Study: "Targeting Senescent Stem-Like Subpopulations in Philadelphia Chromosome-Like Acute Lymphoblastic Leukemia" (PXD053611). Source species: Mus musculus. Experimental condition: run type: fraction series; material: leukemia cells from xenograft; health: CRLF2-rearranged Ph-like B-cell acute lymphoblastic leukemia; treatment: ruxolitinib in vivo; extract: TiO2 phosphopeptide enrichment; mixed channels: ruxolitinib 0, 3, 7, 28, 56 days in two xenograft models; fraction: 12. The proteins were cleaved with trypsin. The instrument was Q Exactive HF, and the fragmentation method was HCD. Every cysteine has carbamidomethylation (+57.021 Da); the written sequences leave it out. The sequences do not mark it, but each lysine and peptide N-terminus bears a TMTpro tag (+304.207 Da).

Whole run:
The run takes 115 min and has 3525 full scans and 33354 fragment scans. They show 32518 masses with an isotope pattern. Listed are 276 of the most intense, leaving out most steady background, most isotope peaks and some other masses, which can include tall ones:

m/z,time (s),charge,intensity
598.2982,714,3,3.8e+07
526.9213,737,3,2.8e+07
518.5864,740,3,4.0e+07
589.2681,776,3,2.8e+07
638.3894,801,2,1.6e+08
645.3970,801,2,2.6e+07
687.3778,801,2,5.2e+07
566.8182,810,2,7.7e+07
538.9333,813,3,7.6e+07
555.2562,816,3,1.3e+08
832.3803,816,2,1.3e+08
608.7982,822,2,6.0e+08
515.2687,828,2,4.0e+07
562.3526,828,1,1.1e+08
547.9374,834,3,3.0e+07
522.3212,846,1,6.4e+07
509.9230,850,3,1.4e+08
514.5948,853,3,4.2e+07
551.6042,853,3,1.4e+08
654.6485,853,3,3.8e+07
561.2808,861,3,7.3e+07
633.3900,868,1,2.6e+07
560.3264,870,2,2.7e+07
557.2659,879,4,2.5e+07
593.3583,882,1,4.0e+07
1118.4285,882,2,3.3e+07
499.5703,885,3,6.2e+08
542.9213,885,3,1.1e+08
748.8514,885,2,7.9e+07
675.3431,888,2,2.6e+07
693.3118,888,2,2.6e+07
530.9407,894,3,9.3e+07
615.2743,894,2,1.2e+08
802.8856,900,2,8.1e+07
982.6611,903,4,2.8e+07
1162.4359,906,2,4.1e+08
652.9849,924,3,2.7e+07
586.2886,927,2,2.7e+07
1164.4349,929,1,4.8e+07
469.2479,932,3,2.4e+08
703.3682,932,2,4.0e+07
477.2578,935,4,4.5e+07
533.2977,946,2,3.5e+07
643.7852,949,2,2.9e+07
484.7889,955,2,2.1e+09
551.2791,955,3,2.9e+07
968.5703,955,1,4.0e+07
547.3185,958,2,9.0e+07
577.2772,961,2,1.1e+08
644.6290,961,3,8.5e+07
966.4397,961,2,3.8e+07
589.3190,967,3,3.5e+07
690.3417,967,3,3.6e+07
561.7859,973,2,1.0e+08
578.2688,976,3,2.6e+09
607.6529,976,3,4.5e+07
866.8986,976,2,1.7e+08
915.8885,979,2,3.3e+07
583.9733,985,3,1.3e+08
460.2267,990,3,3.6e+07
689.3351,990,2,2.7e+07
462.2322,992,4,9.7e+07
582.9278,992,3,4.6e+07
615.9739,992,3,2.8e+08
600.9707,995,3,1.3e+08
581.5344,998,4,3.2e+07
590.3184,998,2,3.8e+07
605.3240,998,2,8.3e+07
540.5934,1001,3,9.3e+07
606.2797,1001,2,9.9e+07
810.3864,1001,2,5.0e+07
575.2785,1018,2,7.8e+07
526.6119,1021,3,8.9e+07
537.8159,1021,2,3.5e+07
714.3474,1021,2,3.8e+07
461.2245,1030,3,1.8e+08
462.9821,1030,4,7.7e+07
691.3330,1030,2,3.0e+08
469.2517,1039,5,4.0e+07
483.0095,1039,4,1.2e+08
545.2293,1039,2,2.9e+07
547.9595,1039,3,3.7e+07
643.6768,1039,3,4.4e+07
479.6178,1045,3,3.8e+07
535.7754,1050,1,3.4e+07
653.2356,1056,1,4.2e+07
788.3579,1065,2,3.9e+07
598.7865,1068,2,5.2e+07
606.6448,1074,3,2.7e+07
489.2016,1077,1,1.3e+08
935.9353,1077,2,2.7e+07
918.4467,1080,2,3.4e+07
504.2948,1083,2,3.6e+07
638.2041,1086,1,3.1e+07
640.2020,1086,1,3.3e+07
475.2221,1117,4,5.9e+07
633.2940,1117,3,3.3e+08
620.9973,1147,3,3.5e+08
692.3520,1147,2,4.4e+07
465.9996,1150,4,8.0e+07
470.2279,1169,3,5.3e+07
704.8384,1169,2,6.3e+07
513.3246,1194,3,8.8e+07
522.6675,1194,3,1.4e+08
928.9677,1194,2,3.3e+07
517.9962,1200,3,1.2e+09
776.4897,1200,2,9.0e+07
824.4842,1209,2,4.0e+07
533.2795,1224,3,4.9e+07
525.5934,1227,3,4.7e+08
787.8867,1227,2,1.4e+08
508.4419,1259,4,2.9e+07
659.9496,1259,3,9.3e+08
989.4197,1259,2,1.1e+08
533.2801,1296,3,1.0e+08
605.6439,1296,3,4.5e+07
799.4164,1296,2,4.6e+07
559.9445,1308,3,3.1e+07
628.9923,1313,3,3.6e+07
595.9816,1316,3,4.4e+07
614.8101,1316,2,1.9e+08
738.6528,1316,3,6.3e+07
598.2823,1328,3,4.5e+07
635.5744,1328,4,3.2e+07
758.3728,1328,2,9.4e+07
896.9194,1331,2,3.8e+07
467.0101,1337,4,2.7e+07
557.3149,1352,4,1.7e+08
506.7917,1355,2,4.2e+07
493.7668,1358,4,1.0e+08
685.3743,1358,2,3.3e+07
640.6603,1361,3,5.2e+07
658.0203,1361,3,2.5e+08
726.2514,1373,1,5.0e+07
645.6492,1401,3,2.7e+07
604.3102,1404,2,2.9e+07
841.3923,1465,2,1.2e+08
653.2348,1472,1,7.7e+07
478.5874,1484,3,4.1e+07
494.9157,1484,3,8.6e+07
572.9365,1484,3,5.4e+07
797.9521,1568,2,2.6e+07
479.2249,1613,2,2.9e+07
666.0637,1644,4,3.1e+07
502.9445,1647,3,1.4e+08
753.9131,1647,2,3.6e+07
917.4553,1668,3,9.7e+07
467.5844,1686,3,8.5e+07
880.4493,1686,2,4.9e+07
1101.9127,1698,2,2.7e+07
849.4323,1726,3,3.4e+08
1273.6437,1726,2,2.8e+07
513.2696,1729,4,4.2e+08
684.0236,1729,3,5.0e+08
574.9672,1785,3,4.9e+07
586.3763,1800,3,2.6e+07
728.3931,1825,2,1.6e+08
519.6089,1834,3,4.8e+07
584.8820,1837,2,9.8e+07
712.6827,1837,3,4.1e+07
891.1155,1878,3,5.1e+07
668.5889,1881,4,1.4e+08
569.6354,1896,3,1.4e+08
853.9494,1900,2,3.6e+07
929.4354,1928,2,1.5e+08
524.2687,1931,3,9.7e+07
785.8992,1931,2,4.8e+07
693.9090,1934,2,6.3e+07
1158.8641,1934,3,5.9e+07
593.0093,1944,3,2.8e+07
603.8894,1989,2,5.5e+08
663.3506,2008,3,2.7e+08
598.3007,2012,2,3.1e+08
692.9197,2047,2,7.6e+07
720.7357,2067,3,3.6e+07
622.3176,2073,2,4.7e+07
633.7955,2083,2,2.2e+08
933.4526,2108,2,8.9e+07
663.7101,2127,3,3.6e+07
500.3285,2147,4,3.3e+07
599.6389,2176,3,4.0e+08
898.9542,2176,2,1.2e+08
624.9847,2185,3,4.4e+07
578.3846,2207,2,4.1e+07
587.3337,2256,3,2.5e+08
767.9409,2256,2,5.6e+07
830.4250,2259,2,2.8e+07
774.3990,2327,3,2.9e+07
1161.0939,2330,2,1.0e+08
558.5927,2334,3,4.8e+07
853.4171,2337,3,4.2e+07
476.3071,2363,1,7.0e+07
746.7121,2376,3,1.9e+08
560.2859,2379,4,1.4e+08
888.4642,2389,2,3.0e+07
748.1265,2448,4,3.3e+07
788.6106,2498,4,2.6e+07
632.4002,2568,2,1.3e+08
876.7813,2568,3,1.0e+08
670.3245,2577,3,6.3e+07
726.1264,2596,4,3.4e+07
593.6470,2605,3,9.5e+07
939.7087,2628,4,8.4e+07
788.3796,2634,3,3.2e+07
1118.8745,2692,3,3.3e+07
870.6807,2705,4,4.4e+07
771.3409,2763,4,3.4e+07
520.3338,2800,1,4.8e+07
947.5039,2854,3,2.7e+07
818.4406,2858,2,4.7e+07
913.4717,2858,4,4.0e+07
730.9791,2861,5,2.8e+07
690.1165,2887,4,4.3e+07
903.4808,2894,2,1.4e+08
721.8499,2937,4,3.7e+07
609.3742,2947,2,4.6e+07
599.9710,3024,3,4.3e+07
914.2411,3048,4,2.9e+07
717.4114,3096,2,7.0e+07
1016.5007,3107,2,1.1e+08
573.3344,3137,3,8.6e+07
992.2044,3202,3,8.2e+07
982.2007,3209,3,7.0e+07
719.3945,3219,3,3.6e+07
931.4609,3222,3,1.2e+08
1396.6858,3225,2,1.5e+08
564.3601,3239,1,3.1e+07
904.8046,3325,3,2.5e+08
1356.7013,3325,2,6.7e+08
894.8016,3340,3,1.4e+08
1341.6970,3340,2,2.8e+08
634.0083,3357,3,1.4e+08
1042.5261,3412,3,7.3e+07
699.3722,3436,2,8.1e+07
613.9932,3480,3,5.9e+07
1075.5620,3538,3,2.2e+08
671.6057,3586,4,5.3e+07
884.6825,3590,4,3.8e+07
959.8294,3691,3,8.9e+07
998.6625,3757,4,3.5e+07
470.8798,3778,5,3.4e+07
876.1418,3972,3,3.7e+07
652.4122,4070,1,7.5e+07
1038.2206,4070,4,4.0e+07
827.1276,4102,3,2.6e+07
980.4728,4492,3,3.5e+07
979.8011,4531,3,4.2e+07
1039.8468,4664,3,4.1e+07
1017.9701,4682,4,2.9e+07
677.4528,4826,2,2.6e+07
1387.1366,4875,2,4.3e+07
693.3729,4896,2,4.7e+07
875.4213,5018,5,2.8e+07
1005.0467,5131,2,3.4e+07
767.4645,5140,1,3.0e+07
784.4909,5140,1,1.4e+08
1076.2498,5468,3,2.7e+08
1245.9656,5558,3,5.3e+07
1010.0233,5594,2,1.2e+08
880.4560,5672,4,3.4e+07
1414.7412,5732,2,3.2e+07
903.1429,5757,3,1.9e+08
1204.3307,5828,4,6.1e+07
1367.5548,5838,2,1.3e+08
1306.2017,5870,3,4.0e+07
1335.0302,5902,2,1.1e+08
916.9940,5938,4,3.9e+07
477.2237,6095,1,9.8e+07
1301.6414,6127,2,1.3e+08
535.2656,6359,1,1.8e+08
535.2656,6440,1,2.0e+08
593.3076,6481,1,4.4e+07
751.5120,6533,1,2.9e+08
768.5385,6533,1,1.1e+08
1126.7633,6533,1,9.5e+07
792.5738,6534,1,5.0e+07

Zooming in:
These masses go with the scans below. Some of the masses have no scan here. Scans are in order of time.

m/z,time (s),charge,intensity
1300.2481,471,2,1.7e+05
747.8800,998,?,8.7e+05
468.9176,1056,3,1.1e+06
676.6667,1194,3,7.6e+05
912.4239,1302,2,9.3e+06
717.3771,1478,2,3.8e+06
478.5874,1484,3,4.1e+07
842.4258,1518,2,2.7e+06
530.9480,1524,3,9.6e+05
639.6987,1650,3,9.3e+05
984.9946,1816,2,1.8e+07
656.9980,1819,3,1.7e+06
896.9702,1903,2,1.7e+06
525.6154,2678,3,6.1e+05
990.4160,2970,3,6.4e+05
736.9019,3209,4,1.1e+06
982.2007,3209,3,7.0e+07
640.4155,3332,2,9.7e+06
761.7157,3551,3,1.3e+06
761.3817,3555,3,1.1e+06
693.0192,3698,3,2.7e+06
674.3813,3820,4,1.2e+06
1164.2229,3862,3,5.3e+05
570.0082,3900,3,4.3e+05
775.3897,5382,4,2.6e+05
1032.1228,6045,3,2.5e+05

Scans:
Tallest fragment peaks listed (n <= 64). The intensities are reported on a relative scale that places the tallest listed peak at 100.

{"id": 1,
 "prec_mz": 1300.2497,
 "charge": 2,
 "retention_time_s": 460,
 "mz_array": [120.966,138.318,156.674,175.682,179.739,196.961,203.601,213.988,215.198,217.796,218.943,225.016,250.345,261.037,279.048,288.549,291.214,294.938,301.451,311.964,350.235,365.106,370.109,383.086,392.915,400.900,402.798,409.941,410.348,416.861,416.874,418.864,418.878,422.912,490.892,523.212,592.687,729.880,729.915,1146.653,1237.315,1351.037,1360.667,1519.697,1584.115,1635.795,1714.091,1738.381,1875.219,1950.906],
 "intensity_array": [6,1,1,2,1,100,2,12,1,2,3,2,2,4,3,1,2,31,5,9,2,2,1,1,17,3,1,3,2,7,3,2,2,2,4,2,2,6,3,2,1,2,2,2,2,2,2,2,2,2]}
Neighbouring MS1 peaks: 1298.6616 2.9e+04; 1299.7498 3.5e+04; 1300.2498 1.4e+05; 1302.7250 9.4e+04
Peak labels: nothing assigned
Likeliest peptide: no reliable match

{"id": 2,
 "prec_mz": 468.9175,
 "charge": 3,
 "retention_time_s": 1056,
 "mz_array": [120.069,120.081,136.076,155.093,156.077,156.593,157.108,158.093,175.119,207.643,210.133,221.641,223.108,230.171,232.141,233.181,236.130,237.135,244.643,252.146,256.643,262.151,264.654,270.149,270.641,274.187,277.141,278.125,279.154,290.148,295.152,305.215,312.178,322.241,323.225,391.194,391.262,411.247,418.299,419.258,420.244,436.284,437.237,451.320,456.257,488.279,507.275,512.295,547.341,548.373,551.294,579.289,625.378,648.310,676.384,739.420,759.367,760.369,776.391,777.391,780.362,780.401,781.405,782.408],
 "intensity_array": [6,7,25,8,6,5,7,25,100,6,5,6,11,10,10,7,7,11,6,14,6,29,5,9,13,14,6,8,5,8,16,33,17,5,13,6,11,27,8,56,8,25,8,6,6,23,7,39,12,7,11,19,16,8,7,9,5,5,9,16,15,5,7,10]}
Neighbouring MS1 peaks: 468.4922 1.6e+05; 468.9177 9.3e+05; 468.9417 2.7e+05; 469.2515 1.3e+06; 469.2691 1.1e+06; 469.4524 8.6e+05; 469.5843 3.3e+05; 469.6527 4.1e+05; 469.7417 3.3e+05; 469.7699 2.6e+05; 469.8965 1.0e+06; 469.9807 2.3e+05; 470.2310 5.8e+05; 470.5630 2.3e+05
Peak labels: y1 +R at 175.119, y2 +H at 312.178, y2^2+ at 156.593, y3 +V at 411.247, y4 +T at 512.295, y5 +L at 625.378, y6 +N at 739.420, b1 +N at 419.258, b2 +C at 579.289, b4 +SN at 780.362, y1-18 at 157.108, y1-17 at 158.093, y2-17 at 295.152, b3-18 at 648.310, a1 at 391.262, a2 at 551.294, int(VH) at 237.135, cleaved tag at 305.215
Likeliest peptide: NCSNLTVHR
Certainty: secure, 99%

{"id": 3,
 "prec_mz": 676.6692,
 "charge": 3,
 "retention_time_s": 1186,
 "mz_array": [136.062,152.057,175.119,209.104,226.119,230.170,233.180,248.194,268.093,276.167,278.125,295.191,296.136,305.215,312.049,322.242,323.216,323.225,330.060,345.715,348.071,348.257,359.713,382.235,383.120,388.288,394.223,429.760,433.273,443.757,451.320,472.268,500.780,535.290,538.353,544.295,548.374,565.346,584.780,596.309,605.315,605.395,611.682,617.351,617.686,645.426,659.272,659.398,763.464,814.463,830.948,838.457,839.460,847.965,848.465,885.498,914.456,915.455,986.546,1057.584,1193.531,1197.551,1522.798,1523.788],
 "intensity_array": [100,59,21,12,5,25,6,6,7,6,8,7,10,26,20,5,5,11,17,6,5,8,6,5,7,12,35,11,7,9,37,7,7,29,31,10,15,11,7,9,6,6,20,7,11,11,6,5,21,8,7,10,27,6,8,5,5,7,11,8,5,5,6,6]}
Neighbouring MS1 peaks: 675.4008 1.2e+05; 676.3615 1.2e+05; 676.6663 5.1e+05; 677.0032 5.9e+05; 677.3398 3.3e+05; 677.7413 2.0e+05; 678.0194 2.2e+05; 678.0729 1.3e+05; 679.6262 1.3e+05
Peak labels: y1 +K at 451.320, y2 +S at 538.353, y4 +PQ at 763.464, y4^2+ at 382.235, b1 +Q at 433.273, b2^2+ +R at 295.191, b3^2+ +E at 359.713, b4-98^2+ at 394.223, b5-98^2+ at 443.757, b6-98^2+ at 472.268, b7-98^2+ at 500.780, cleaved tag at 305.215
Likeliest peptide: QRES(ph)VGGS(ph)PQSK
Certainty: secure, 99%

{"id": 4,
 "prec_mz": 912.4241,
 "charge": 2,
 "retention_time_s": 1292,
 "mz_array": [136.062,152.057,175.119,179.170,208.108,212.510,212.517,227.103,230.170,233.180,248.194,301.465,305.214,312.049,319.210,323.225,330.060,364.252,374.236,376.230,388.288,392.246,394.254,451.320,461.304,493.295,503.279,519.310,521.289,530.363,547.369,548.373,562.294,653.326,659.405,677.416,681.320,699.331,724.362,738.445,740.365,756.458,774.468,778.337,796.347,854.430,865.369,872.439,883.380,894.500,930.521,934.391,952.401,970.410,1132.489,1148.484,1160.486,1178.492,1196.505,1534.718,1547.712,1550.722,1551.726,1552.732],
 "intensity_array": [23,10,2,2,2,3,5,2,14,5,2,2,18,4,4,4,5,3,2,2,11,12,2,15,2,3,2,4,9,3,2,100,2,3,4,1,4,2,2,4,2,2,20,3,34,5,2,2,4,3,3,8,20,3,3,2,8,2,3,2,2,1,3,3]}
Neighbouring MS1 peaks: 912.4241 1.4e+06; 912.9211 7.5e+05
Peak labels: y1 +K at 451.320, y2 +P at 548.373, y3 +E at 677.416, y4 +P at 774.468, b1 +S at 392.246, b2 +E at 521.289, b3 +C at 681.320, b4 +D at 796.347, b5 +S at 883.380, y2-18 at 530.363, y3-18 at 659.405, y4-18 at 756.458, y6-98 at 930.521, b2-18 at 503.279, b4-18 at 778.337, b5-18 at 865.369, b6-98 at 952.401, b8-98 at 1178.492, a1 at 364.252, a2 at 493.295, a3 at 653.326, int(PE) at 227.103, cleaved tag at 305.214
Likeliest peptide: SECDSS(ph)PEPK
Certainty: secure, 99%

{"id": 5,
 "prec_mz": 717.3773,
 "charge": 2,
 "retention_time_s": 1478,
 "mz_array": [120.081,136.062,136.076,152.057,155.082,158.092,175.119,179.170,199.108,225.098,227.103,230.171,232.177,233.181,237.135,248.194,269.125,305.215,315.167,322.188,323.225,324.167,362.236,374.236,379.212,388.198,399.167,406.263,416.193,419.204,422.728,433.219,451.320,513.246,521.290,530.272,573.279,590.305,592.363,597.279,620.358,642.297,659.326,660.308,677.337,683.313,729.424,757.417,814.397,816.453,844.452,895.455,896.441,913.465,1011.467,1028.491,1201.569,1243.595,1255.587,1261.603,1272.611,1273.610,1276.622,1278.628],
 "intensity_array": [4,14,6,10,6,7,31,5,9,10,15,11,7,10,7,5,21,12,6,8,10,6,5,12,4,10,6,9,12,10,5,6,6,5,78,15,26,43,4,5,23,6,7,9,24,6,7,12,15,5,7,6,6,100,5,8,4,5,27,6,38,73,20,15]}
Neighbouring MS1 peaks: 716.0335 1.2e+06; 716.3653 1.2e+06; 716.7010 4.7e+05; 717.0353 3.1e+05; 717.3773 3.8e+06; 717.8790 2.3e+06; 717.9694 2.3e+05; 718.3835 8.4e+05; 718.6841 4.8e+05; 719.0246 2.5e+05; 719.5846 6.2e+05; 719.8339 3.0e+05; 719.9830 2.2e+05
Peak labels: y1 +R at 175.119, y2 +F at 322.188, y5 +PGN at 590.305, y6 +S at 677.337, y7 +H at 814.397, y8 +V at 913.465, y9 +D at 1028.491, b1 +T at 406.263, b2 +D at 521.290, b3 +V at 620.358, b4 +H at 757.417, b5 +S at 844.452, b5^2+ at 422.728, y1-17 at 158.092, y3-17 at 419.204, y5-17 at 573.279, y6-18 at 659.326, y6-17 at 660.308, y8-18 at 895.455, y8-17 at 896.441, y9-17 at 1011.467, a3 at 592.363, a4 at 729.424, a5 at 816.453, int(PG) at 155.082, int(HS) at 225.098, int(VH) at 237.135, int(PGN) at 269.125, int(VHS) at 324.167, int(PGNF) at 416.193, immonium F at 120.081, cleaved tag at 305.215
Likeliest peptide: TDVHSPGNFR
Certainty: secure, 99%

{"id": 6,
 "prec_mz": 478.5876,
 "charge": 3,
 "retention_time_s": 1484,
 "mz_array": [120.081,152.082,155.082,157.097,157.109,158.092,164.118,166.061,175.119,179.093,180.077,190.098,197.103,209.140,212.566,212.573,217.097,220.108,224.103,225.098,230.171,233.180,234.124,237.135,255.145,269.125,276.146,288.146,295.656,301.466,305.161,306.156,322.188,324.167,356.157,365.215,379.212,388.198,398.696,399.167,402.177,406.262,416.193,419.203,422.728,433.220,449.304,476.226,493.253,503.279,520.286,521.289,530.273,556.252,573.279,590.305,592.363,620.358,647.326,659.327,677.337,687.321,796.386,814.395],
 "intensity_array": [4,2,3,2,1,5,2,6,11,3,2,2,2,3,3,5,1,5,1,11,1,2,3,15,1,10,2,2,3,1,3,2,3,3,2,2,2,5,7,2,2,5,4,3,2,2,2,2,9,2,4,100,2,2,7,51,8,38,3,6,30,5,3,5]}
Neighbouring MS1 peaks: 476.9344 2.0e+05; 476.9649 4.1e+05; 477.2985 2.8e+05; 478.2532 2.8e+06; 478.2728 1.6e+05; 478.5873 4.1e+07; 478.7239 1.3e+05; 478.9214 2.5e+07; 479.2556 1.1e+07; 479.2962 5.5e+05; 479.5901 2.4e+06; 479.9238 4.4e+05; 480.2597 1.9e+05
Same neutral mass as scan 5, at another charge and at about the same time. Shared peaks include scan 5's b2, b3, b5^2+, y1, y2, y5, y6 and y7.
Peak labels: y1 +R at 175.119, y2 +F at 322.188, y4 +GN at 493.253, y5 +P at 590.305, y5^2+ at 295.656, y6 +S at 677.337, y7 +H at 814.395, b1 +T at 406.262, b2 +D at 521.289, b3 +V at 620.358, b4^2+ +H at 379.212, b5^2+ +S at 422.728, y1-18 at 157.109, y1-17 at 158.092, y2-17 at 305.161, y3-17 at 419.203, y4-17 at 476.226, y5-17 at 573.279, y6-18 at 659.327, y7-18 at 796.386, y7-18^2+ at 398.696, b2-18 at 503.279, a3 at 592.363, int(PG) at 155.082, int(HS-28) at 197.103, int(VH-28) at 209.140, int(HS) at 225.098, int(VH) at 237.135, int(PGN) at 269.125, int(VHS-18) at 306.156, int(VHS) at 324.167, int(SPGN) at 356.157, int(PGNF) at 416.193, immonium F at 120.081
Likeliest peptide: TDVHSPGNFR
Certainty: secure, 99%

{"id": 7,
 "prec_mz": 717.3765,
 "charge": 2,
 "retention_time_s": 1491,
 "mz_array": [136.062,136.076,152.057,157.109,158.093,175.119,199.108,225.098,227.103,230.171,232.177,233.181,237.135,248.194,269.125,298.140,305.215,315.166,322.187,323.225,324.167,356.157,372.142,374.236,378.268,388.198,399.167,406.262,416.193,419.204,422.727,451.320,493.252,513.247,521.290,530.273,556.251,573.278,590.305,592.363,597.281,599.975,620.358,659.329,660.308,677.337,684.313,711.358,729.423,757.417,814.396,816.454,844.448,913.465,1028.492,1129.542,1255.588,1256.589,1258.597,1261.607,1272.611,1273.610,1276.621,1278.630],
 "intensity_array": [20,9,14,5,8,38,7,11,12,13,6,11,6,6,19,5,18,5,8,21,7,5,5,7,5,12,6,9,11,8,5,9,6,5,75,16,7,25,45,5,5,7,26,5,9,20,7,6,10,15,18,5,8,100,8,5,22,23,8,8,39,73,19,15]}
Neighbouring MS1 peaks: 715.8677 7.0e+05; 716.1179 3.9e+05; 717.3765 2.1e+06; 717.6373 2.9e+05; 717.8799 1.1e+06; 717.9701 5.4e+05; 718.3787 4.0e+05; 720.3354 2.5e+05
The same precursor as scan 5 and at about the same time. Shared peaks include that scan's b5^2+, y1, y2, y5, y6, y7, y8 and y9.
Peak labels: y1 +R at 175.119, y2 +F at 322.187, y4 +GN at 493.252, y5 +P at 590.305, y6 +S at 677.337, y7 +H at 814.396, y8 +V at 913.465, y9 +D at 1028.492, b1 +T at 406.262, b2 +D at 521.290, b3 +V at 620.358, b4 +H at 757.417, b5 +S at 844.448, b5^2+ at 422.727, y1-18 at 157.109, y1-17 at 158.093, y3-17 at 419.204, y5-17 at 573.278, y6-18 at 659.329, y6-17 at 660.308, a1 at 378.268, a3 at 592.363, a4 at 729.423, a5 at 816.454, int(HS) at 225.098, int(VH) at 237.135, int(PGN) at 269.125, int(VHS) at 324.167, int(SPGN) at 356.157, int(PGNF) at 416.193, cleaved tag at 305.215
Likeliest peptide: TDVHSPGNFR
Certainty: secure, 99%

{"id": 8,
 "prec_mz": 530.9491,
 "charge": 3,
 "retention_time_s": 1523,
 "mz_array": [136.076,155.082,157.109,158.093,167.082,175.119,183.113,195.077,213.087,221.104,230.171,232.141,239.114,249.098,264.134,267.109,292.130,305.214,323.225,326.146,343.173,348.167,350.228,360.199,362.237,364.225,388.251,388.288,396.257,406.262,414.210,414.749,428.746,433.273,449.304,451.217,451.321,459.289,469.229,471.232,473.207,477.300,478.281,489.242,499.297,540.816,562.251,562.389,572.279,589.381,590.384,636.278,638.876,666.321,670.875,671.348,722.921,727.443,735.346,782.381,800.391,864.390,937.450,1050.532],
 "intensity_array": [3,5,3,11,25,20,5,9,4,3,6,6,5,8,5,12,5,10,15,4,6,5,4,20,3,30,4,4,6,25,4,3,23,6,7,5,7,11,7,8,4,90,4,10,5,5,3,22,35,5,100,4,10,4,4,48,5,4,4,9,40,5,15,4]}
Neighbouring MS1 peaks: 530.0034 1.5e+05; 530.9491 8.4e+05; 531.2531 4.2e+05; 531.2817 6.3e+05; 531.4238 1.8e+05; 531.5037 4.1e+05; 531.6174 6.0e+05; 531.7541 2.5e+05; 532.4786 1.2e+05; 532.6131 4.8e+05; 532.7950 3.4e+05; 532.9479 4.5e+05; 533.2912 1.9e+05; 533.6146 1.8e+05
Peak labels: y1 +R at 175.119, y2 +G at 232.141, y3 +Q at 360.199, y4 +E at 489.242, y5 +M(ox) at 636.278, y6 +V at 735.346, y7 +E at 864.390, b1 +T at 406.262, b2 +A at 477.300, b3 +I at 590.384, b4 +H at 727.443, b4^2+ at 364.225, b5^2+ +E at 428.746, b6^2+ +V at 478.281, y1-18 at 157.109, y1-17 at 158.093, y3-17 at 343.173, y4-18 at 471.232, y5-64 at 572.279, y7-64 at 800.391, y8-64 at 937.450, y9-64 at 1050.532, b2-18 at 459.289, b9-18^2+ at 671.348, a2 at 449.304, a3 at 562.389, int(HE-28) at 239.114, int(HE-18) at 249.098, int(HE) at 267.109, cleaved tag at 305.214
Likeliest peptide: TAIHEVM(ox)EQGR
Certainty: secure, 99%

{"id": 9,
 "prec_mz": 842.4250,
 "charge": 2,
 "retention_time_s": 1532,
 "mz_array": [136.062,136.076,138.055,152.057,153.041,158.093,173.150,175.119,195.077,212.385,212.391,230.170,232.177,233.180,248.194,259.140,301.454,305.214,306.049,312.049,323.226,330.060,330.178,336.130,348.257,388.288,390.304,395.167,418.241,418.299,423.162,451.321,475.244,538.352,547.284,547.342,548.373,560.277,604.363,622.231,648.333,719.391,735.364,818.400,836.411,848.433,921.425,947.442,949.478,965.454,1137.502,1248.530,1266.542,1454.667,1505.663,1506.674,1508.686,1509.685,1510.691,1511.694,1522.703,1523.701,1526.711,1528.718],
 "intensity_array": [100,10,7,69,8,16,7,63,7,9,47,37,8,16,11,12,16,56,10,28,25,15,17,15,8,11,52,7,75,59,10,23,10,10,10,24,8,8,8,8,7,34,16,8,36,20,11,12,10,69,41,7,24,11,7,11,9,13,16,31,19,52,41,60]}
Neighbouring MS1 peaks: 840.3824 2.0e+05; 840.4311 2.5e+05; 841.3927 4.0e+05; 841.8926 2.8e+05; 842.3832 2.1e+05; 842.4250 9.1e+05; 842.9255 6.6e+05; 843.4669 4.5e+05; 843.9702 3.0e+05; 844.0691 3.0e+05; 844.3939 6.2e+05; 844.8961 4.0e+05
Peak labels: y1 +R at 175.119, y4 +AAT at 418.241, y5 +E at 547.284, y6 +T at 648.333, y7 +S at 735.364, y8 +T at 836.411, y9 +E at 965.454, y11 +GD at 1137.502, y12 +E at 1266.542, b1 +I at 418.299, b2 +E at 547.342, b3 +G at 604.363, b4 +D at 719.391, b5 +E at 848.433, b6 +T at 949.478, y1-17 at 158.093, y2-17 at 259.140, y3-17 at 330.178, y8-18 at 818.400, y9-18 at 947.442, y12-18 at 1248.530, a1 at 390.304, cleaved tag at 305.214
Likeliest peptide: IEGDETSTEAATR
Certainty: secure, 99%

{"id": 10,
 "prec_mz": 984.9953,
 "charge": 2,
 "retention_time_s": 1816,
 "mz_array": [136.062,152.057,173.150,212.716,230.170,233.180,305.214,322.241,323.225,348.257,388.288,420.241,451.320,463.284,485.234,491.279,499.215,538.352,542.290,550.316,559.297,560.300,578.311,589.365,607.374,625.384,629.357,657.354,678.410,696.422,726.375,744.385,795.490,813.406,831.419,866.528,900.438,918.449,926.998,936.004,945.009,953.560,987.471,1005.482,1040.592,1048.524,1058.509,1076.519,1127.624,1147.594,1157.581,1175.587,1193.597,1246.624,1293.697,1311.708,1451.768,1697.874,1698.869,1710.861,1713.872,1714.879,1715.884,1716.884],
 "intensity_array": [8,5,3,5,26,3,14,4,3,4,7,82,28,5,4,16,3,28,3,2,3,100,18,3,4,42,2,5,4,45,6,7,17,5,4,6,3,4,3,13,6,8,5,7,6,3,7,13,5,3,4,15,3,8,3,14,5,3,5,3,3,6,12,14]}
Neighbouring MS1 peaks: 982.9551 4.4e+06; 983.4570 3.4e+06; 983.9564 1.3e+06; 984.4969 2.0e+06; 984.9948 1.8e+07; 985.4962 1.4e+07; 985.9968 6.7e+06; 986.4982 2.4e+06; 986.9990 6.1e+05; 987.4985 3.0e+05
Peak labels: y1 +K at 451.320, y2 +S at 538.352, y3 +S at 625.384, y4 +A at 696.422, y5 +V at 795.490, y6 +A at 866.528, y7 +S at 953.560, y8 +S at 1040.592, y9 +S at 1127.624, y11 +PS at 1311.708, b1 +D at 420.241, b2 +A at 491.279, y3-18 at 607.374, y4-18 at 678.410, y11-18 at 1293.697, y13-98 at 1451.768, b3-98 at 560.300, b4-98 at 657.354, b5-98 at 744.385, b6-98 at 831.419, b7-98 at 918.449, b8-98 at 1005.482, b9-98 at 1076.519, b10-98 at 1175.587, b11-98 at 1246.624, a2 at 463.284, precursor-98^2+ at 936.004, cleaved tag at 305.214
Likeliest peptide: DAS(ph)PSSSSAVASSK
Certainty: probable, 90%
Not ruled out: DASPS(ph)SSSAVASSK, outside chance, 10%
The fragments leave the site open.

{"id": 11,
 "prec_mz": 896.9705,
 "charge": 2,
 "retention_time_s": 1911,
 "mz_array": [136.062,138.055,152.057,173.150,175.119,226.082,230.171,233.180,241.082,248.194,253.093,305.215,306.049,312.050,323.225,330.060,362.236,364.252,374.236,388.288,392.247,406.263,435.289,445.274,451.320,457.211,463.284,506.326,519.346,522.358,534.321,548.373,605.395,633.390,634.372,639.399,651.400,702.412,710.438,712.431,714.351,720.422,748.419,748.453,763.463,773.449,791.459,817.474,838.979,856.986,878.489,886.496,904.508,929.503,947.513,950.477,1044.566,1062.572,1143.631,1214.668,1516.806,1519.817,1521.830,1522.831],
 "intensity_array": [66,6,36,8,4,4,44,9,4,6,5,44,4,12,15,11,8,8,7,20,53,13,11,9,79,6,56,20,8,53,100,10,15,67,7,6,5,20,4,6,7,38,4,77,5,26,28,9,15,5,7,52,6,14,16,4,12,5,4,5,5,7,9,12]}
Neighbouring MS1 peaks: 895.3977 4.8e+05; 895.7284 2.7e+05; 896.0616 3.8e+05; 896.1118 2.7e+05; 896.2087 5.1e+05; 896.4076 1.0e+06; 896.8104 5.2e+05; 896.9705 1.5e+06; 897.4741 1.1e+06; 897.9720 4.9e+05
Peak labels: y1 +K at 451.320, y2 +A at 522.358, y3 +E at 651.400, y4 +P at 748.453, b1 +S at 392.247, b2 +A at 463.284, b3 +A at 534.321, b4 +V at 633.390, b5 +S at 720.422, b6 +A at 791.459, b7 +S at 878.489, y3-17 at 634.372, y5-98 at 817.474, y6-98 at 904.508, y8-98 at 1062.572, b2-18 at 445.274, b5-18 at 702.412, b6-18 at 773.449, b8-98 at 947.513, b9-98 at 1044.566, a1 at 364.252, a2 at 435.289, a3 at 506.326, a4 at 605.395, a6 at 763.463, cleaved tag at 305.215
Likeliest peptide: SAAVSASS(ph)PEAK
Certainty: secure, 99%

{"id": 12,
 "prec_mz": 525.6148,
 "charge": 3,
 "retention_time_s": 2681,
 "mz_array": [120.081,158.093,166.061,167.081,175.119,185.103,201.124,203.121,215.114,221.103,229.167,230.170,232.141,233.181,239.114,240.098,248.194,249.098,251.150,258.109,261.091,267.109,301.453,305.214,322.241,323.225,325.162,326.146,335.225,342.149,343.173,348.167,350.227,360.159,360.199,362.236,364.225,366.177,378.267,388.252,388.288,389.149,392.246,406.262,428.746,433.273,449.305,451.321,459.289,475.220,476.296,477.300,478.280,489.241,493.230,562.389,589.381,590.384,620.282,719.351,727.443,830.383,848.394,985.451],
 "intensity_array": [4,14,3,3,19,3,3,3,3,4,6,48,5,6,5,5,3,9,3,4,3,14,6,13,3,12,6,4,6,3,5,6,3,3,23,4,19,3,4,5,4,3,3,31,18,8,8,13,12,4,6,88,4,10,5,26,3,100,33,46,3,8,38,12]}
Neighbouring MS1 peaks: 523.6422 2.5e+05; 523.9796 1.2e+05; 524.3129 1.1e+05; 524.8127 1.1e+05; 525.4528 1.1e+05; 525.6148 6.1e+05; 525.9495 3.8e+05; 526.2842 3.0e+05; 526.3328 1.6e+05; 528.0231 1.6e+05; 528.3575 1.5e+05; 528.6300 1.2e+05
Against scan 8, the neutral mass is about 16.00 Da lighter. Shared peaks include scan 8's b4, b4^2+, b5^2+, b6^2+, y1, y2, y3 and y4. Moved by the same mass: that scan's y5 to 620.282, y6 to 719.351, y7 to 848.394.
Peak labels: y1 +R at 175.119, y2 +G at 232.141, y3 +Q at 360.199, y4 +E at 489.241, y5 +M at 620.282, y6 +V at 719.351, y7 +E at 848.394, y8 +H at 985.451, y8^2+ at 493.230, b1 +T at 406.262, b2 +A at 477.300, b3 +I at 590.384, b4 +H at 727.443, b4^2+ at 364.225, b5^2+ +E at 428.746, b6^2+ +V at 478.280, y1-17 at 158.093, y2-17 at 215.114, y3-17 at 343.173, y7-18 at 830.383, b2-18 at 459.289, a1 at 378.267, a2 at 449.305, a3 at 562.389, int(HE-28) at 239.114, int(EQ-18) at 240.098, int(HE-18) at 249.098, int(IH) at 251.150, int(EQ) at 258.109, int(ME) at 261.091, int(HE) at 267.109, int(EVM-18) at 342.149, int(HEV-18) at 348.167, int(EVM) at 360.159, int(HEV) at 366.177, int(MEQ) at 389.149, cleaved tag at 305.214
Likeliest peptide: TAIHEVMEQGR
Certainty: secure, 99%

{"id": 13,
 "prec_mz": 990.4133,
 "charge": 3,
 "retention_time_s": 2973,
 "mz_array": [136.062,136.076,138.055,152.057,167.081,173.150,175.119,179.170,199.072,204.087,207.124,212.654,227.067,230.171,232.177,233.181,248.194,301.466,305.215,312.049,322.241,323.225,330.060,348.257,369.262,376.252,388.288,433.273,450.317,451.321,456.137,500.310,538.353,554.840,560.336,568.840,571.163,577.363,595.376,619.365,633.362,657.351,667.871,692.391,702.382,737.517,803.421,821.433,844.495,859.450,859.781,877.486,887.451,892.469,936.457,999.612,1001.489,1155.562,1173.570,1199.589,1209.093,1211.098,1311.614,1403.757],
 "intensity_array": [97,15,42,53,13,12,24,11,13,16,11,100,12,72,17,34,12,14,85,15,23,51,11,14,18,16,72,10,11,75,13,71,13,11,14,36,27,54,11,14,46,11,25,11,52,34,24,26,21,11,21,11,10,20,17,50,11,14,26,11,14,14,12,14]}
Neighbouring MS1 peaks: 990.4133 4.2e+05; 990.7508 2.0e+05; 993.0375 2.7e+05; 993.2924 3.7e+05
Peak labels: nothing assigned
Likeliest peptide: unidentified

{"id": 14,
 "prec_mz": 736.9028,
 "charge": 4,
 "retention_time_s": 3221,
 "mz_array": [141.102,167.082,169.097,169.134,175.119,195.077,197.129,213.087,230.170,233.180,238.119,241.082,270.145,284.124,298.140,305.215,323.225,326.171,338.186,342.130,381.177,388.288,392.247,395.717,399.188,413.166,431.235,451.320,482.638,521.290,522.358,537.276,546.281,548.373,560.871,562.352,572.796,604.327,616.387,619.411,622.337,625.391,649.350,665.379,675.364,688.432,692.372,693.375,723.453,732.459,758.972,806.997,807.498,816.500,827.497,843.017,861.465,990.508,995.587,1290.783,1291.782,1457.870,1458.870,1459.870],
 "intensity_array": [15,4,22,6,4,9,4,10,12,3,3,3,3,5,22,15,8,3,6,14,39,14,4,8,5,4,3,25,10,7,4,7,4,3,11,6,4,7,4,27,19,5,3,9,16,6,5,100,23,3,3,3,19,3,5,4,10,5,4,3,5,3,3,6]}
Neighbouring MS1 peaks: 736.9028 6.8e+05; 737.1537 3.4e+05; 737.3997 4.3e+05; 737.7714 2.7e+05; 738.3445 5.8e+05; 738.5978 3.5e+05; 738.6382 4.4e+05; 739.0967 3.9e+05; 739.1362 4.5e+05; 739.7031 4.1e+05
Peak labels: y1 +K at 451.320, y2 +A at 522.358, y3 +P at 619.411, b1 +S at 392.247, b2 +E at 521.290, b3 +T at 622.337, b4 +A at 693.375, b6 +PA at 861.465, b7 +E at 990.508, y4-98 at 688.432, y5-98^2+ at 560.871, y6-98^2+ at 625.391, y6-18^2+ at 665.379, y8-98^2+ at 723.453, y9-98^2+ at 758.972, y10-98^2+ at 807.498, y11-98^2+ at 843.017, b3-18 at 604.327, b4-18 at 675.364, int(AP-28) at 141.102, int(AP) at 169.097, int(PV-28) at 169.134, int(PV) at 197.129, int(TAP) at 270.145, int(PAE) at 298.140, int(PVE) at 326.171, int(ETAP) at 399.188, int(EK) at 562.352, cleaved tag at 305.215
Likeliest peptide: SETAPAETAAPAPVEKS(ph)PAK
Certainty: secure, 99%

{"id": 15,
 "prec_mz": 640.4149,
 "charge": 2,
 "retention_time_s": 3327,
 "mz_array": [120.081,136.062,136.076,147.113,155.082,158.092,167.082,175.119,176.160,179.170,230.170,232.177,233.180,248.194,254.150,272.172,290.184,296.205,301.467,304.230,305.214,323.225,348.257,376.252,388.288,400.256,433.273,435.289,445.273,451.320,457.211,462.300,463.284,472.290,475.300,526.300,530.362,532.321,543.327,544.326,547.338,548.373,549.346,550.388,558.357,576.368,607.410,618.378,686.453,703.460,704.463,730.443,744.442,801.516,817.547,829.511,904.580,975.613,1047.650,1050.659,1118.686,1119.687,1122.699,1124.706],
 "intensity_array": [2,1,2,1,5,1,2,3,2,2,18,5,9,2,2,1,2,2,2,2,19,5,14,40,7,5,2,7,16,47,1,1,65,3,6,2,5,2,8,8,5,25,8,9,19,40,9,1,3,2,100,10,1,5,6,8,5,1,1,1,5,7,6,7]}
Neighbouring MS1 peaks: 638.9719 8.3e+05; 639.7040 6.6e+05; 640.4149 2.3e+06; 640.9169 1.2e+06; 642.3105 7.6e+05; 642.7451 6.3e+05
Peak labels: y1 +K at 451.320, y2 +V at 550.388, y3 +G at 607.410, y4 +P at 704.463, y5 +L at 817.547, y6 +S at 904.580, b1 +A at 376.252, b2 +S at 463.284, b3 +L at 576.368, b5 +PG at 730.443, b6 +V at 829.511, y4-18 at 686.453, b2-18 at 445.273, b3-18 at 558.357, a1 at 348.257, a2 at 435.289, a3 at 548.373, a6 at 801.516, int(PG) at 155.082, int(PGV) at 254.150, cleaved tag at 305.214
Likeliest peptide: ASLPGVK
Certainty: secure, 99%

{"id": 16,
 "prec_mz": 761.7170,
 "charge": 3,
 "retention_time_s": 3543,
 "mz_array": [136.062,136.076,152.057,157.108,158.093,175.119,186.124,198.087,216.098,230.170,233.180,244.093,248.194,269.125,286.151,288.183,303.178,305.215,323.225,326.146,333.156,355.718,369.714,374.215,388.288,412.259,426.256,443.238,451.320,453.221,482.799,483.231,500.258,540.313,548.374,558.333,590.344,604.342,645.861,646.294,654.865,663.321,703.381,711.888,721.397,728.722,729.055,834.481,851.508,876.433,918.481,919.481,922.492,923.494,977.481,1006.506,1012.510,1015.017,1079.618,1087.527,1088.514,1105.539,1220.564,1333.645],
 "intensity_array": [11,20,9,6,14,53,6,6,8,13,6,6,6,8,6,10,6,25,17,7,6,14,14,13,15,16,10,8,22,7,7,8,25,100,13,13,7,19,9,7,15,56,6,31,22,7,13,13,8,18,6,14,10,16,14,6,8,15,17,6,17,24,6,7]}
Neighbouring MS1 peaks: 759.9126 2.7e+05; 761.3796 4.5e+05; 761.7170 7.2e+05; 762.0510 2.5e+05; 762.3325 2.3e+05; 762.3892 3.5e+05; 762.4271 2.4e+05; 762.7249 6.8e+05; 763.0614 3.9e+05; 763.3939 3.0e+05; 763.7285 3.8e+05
Peak labels: y1 +R at 175.119, y2 +Q at 303.178, y3 +A at 374.215, b2^2+ +RN at 288.183, b3^2+ +Y at 369.714, b4 +I at 851.508, b4^2+ at 426.256, b5^2+ +L at 482.799, b6 +D at 1079.618, b6^2+ at 540.313, b7^2+ +Q at 604.342, b8^2+ +T at 654.865, b9^2+ +N at 711.888, y1-18 at 157.108, y1-17 at 158.093, y2-17 at 286.151, y4-98 at 443.238, y5-98 at 500.258, y6-98 at 663.321, y8-98 at 876.433, y9-98 at 977.481, y10-98 at 1105.539, y11-98 at 1220.564, y12-98 at 1333.645, b2-17 at 558.333, b3-17 at 721.397, b4-17 at 834.481, b8-18^2+ at 645.861, b9-17^2+ at 703.381, precursor-98^3+ at 728.722, int(TN-18) at 198.087, int(TN) at 216.098, int(DQ) at 244.093, immonium Y at 136.076, cleaved tag at 305.215, precursor-98^3+ iso1 at 729.055
Likeliest peptide: RNYILDQTNVYGS(ph)AQR at M+1
Certainty: secure, 99%

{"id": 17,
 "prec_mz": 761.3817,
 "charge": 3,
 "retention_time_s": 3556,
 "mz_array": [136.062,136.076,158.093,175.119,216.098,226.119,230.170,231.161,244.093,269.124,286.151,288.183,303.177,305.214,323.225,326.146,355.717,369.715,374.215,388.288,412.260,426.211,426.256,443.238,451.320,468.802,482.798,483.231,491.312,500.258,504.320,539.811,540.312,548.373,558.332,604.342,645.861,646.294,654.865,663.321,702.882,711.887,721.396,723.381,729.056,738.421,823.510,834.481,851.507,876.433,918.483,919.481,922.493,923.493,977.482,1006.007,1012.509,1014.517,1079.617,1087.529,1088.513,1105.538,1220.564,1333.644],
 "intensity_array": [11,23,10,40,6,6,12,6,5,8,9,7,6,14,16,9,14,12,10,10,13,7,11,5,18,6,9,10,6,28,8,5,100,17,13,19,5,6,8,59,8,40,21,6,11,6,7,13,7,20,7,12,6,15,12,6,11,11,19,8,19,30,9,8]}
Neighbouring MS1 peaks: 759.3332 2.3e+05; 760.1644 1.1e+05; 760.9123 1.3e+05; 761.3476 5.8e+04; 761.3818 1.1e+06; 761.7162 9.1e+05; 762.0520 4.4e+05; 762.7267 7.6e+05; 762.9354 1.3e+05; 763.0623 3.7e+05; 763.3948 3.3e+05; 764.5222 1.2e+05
Peak labels: y1 +R at 175.119, y2 +Q at 303.177, y3 +A at 374.215, b1^2+ +R at 231.161, b2^2+ +N at 288.183, b3 +Y at 738.421, b3^2+ at 369.715, b4 +I at 851.507, b4^2+ at 426.256, b5^2+ +L at 482.798, b6 +D at 1079.617, b6^2+ at 540.312, b7^2+ +Q at 604.342, b8^2+ +T at 654.865, b9^2+ +N at 711.887, y1-17 at 158.093, y2-17 at 286.151, y4-98 at 443.238, y5-98 at 500.258, y6-98 at 663.321, y8-98 at 876.433, y9-98 at 977.482, y10-98 at 1105.538, y11-98 at 1220.564, y12-98 at 1333.644, b2-17 at 558.332, b3-17 at 721.396, b4-17 at 834.481, b8-18^2+ at 645.861, b9-18^2+ at 702.882, a4 at 823.510, int(TN) at 216.098, int(DQ) at 244.093, immonium Y at 136.076, cleaved tag at 305.214
Likeliest peptide: RNYILDQTNVYGS(ph)AQR
Certainty: secure, 99%

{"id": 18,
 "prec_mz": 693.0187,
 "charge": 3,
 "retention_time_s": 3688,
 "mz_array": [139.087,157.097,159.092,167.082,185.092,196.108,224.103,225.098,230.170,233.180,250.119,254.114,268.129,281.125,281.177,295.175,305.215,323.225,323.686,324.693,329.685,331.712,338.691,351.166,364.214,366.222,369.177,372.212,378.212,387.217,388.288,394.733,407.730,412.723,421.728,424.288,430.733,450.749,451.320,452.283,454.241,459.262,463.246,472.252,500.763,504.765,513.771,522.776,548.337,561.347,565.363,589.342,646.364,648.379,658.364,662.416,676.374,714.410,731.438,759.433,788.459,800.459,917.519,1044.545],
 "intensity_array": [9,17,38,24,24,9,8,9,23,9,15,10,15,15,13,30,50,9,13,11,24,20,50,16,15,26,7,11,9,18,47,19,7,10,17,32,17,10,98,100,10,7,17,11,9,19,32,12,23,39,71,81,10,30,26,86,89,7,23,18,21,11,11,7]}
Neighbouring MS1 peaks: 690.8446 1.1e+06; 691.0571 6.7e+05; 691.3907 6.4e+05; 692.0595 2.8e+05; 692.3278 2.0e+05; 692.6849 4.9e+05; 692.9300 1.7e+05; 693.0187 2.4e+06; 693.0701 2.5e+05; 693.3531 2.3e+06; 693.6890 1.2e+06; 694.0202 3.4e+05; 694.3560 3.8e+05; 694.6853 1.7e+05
Peak labels: y1 +K at 451.320, y2 +N at 565.363, y3 +P at 662.416, y3^2+ at 331.712, b1 +F at 452.283, b2 +H at 589.342, b2^2+ at 295.175, b3 +S at 676.374, b3^2+ at 338.691, b4^2+ +P at 387.217, b5^2+ +S at 430.733, y2-17 at 548.337, y4-98 at 731.438, y4-98^2+ at 366.222, y5-98 at 917.519, y5-98^2+ at 459.262, b3-18 at 658.364, b3-18^2+ at 329.685, b4-18^2+ at 378.212, b5-18^2+ at 421.728, b6-18^2+ at 472.252, b7-18 at 1044.545, b7-18^2+ at 522.776, a1 at 424.288, a2 at 561.347, a3 at 648.379, int(SP-28) at 157.097, int(SP-18) at 167.082, int(SP) at 185.092, int(HS) at 225.098, immonium W at 159.092, cleaved tag at 305.215
Likeliest peptide: FHSPSTTWS(ph)PNK
Certainty: probable, 90%
Not ruled out: FHSPS(ph)TTWSPNK, outside chance, 5%
The fragments leave the site open.

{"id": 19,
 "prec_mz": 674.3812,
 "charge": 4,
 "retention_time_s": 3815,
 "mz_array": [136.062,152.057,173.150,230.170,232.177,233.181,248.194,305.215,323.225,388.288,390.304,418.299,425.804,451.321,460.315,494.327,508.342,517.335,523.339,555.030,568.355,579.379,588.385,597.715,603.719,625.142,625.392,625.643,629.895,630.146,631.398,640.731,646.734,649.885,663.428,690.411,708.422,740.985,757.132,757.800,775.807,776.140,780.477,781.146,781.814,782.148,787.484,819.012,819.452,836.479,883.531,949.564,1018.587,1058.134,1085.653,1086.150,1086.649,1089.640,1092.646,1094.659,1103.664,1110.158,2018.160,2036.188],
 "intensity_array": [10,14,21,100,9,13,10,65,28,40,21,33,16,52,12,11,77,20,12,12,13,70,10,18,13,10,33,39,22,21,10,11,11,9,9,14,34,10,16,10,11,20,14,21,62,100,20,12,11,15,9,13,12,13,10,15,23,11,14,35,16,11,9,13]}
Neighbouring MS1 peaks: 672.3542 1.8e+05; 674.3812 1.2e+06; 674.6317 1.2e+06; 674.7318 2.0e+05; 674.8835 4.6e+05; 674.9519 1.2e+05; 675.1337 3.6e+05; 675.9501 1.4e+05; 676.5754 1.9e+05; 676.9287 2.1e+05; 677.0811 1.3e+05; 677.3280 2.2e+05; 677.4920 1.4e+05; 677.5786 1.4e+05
Peak labels: y1 +K at 451.321, y2 +G at 508.342, y3 +A at 579.379, y4 +E at 708.422, y5 +Q at 836.479, y6 +L at 949.564, b1 +L at 418.299, b2^2+ +K at 425.804, y4-18 at 690.411, y5-17 at 819.452, y7-98 at 1018.587, b3-98^2+ at 460.315, b5-98^2+ at 740.985, b9-98 at 2018.160, a1 at 390.304, precursor-98^4+ at 649.885, cleaved tag at 305.215
Likeliest peptide: LKS(ph)KES(ph)LQEAGK
Certainty: secure, 99%

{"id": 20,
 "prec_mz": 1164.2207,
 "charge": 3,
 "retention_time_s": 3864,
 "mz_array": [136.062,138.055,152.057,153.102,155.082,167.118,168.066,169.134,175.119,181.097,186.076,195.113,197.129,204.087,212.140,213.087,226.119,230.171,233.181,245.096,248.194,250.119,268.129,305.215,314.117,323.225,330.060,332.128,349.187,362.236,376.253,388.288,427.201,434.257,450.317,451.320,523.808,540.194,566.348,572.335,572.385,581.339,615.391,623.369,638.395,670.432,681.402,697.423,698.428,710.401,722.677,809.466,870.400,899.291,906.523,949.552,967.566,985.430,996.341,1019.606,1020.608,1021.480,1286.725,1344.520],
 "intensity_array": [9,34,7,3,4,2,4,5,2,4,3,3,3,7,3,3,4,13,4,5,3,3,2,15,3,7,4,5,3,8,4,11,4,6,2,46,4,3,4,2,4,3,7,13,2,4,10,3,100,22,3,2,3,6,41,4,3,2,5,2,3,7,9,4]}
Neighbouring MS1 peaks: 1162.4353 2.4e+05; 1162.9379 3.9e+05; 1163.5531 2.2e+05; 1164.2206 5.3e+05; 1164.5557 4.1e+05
Peak labels: y1 +K at 451.320, y2 +D at 566.348, y3 +G at 623.369, y4 +S at 710.401, y5 +V at 809.466, y6 +P at 906.523, y7 +L at 1019.606, b1 +G at 362.236, b3 +PR at 615.391, y10-64 at 1286.725, b4-98 at 698.428, b7-98 at 949.552, b8-98^2+ at 523.808, b9-98^2+ at 572.335, b17-98^2+ at 1021.480, int(PG) at 155.082, int(PP-28) at 167.118, int(PV-28) at 169.134, int(PP) at 195.113, int(PV) at 197.129, int(PD) at 213.087, int(PM(ox)) at 245.096, int(PM(ox)S-18) at 314.117, int(PM(ox)S) at 332.128, int(PPGP) at 349.187, int(PPDDD) at 540.194, cleaved tag at 305.215, y7 iso1 at 1020.608
Likeliest peptide: GPRT(ph)PPGPPPPDDDEDDPM(ox)SLPVSGDK at M+1
Certainty: probable, 90%
Not ruled out: GPRTPPGPPPPDDDEDDPM(ox)S(ph)LPVSGDK at M+1, outside chance, 5%
The fragments leave the site open.

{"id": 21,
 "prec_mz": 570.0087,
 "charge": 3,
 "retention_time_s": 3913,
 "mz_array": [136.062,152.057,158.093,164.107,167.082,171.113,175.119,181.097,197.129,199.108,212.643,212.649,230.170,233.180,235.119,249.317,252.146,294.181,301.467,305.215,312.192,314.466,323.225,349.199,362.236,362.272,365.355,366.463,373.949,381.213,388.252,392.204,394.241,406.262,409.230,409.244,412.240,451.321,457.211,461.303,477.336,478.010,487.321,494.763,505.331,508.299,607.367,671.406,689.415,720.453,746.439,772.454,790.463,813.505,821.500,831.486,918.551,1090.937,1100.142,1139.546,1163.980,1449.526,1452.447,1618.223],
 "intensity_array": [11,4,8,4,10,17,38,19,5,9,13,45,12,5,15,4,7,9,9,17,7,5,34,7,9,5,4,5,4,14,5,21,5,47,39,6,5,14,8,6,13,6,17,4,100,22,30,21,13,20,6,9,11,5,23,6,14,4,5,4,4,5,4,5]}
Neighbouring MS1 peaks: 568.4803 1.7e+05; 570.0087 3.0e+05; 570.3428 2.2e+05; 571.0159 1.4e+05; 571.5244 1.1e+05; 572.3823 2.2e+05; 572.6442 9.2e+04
Peak labels: y1 +R at 175.119, y3 +PH at 409.230, y4 +V at 508.299, y5 +V at 607.367, y6 +L at 720.453, y7 +T at 821.500, y8 +P at 918.551, b1 +T at 406.262, b2 +V at 505.331, b4 +PS at 689.415, b5 +T at 790.463, y1-17 at 158.093, y3-17 at 392.204, b2-18 at 487.321, b4-18 at 671.406, b5-18 at 772.454, a2 at 477.336, int(TP-28) at 171.113, int(TP-18) at 181.097, int(VP) at 197.129, int(TP) at 199.108, int(PH) at 235.119, int(PTL-18) at 294.181, int(PTL) at 312.192, cleaved tag at 305.215
Likeliest peptide: TVPSTPTLVVPHR
Certainty: secure, 99%

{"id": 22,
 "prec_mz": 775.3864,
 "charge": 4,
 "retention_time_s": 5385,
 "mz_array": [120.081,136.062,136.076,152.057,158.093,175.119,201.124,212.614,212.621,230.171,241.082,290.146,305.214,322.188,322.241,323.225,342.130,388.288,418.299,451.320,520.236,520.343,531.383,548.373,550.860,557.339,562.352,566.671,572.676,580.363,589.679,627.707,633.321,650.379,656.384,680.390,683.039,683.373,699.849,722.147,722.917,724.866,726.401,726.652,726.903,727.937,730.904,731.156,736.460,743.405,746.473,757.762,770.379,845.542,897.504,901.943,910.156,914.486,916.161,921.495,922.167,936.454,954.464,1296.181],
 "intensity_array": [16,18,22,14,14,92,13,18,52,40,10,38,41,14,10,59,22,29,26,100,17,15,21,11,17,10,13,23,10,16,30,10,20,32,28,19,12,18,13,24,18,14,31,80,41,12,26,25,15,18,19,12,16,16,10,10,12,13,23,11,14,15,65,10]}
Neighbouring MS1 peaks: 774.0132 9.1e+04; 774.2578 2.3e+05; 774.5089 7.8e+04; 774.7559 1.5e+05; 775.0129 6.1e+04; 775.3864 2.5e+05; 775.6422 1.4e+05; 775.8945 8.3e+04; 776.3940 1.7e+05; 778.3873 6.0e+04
Peak labels: y1 +R at 175.119, y2 +D at 290.146, y4 +TE at 520.236, y5 +L at 633.321, y6 +H at 770.379, y8 +PS at 954.464, b1 +L at 418.299, b2 +L at 531.383, b4 +SQ at 746.473, b5 +V at 845.542, b7^2+ +VR at 550.860, b10^2+ +PQE at 727.937, b12^3+ +SR at 566.671, y1-17 at 158.093, y8-18 at 936.454, cleaved tag at 305.214
Likeliest peptide: LLSQVVRPQESRS(ph)LS(ph)PSHLTEDR
Certainty: uncertain, 45%
Not ruled out: LLSQVVRPQES(ph)RSLS(ph)PSHLTEDR, outside chance, 35%; another sequence or form, outside chance, 20%
The fragments leave the site open.

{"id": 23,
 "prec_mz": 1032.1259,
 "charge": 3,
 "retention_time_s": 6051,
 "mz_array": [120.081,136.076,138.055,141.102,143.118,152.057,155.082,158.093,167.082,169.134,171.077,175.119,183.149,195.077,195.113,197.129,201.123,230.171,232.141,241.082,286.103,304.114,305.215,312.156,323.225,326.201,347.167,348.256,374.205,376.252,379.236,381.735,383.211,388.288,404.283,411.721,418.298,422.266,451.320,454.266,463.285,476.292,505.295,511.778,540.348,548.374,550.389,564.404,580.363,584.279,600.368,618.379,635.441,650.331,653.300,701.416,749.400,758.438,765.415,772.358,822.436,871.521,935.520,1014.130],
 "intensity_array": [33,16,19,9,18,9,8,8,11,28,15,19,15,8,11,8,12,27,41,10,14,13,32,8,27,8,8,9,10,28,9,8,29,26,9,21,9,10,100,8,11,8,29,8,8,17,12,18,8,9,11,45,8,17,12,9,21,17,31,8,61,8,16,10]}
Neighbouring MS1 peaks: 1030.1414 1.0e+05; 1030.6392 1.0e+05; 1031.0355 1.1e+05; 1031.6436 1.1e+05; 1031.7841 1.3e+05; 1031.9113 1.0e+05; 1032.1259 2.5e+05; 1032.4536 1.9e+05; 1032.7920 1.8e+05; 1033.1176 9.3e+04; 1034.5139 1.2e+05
Peak labels: y1 +R at 175.119, y2 +G at 232.141, y3 +D at 347.167, b1 +A at 376.252, b2 +E at 505.295, b3 +L at 618.379, b4 +M(ox) at 765.415, b5 +G at 822.436, b6 +I at 935.520, y1-17 at 158.093, b3-18 at 600.368, b4-64 at 701.416, b5-64 at 758.438, b6-64 at 871.521, a1 at 348.256, int(STD-18) at 286.103, int(STD) at 304.114, int(PVD) at 312.156, immonium F at 120.081, cleaved tag at 305.215
Likeliest peptide: AELM(ox)GISTDIFPVDNSDT(ph)S(ph)SSVDGR at M+1
Certainty: outside chance, 10%
Not ruled out: AELM(ox)GISTDIFPVDNSDTS(ph)S(ph)SVDGR at M+1, outside chance, 10%; AELM(ox)GISTDIFPVDNS(ph)DTS(ph)SSVDGR at M+1, outside chance, 10%; AELM(ox)GIST(ph)DIFPVDNS(ph)DTSSSVDGR at M+1, outside chance, 5%; another sequence or form, favoured, 65%
The fragments leave the site open.

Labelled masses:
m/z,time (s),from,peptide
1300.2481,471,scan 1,unknown
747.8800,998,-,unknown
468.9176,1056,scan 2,NCSNLTVHR
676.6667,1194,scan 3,QRES(ph)VGGS(ph)PQSK
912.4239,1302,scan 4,SECDSS(ph)PEPK
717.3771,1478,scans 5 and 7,TDVHSPGNFR
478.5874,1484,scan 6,TDVHSPGNFR
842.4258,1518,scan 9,IEGDETSTEAATR
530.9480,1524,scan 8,TAIHEVM(ox)EQGR
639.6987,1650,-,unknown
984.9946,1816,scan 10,DAS(ph)PSSSSAVASSK (site uncertain)
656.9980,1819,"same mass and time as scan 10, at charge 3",DAS(ph)PSSSSAVASSK (site uncertain)
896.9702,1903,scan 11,SAAVSASS(ph)PEAK
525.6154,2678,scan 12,TAIHEVMEQGR
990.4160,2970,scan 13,unknown
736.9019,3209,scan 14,SETAPAETAAPAPVEKS(ph)PAK
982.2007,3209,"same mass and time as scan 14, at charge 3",SETAPAETAAPAPVEKS(ph)PAK
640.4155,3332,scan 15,ASLPGVK
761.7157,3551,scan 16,RNYILDQTNVYGS(ph)AQR at M+1
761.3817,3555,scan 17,RNYILDQTNVYGS(ph)AQR
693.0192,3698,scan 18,FHSPSTTWS(ph)PNK (site uncertain)
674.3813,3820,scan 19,LKS(ph)KES(ph)LQEAGK
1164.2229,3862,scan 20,GPRT(ph)PPGPPPPDDDEDDPM(ox)SLPVSGDK at M+1 (site uncertain)
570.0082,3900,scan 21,TVPSTPTLVVPHR
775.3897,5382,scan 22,LLSQVVRPQESRS(ph)LS(ph)PSHLTEDR (site uncertain)
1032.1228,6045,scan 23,AELM(ox)GISTDIFPVDNSDT(ph)S(ph)SSVDGR at M+1 (only a guess)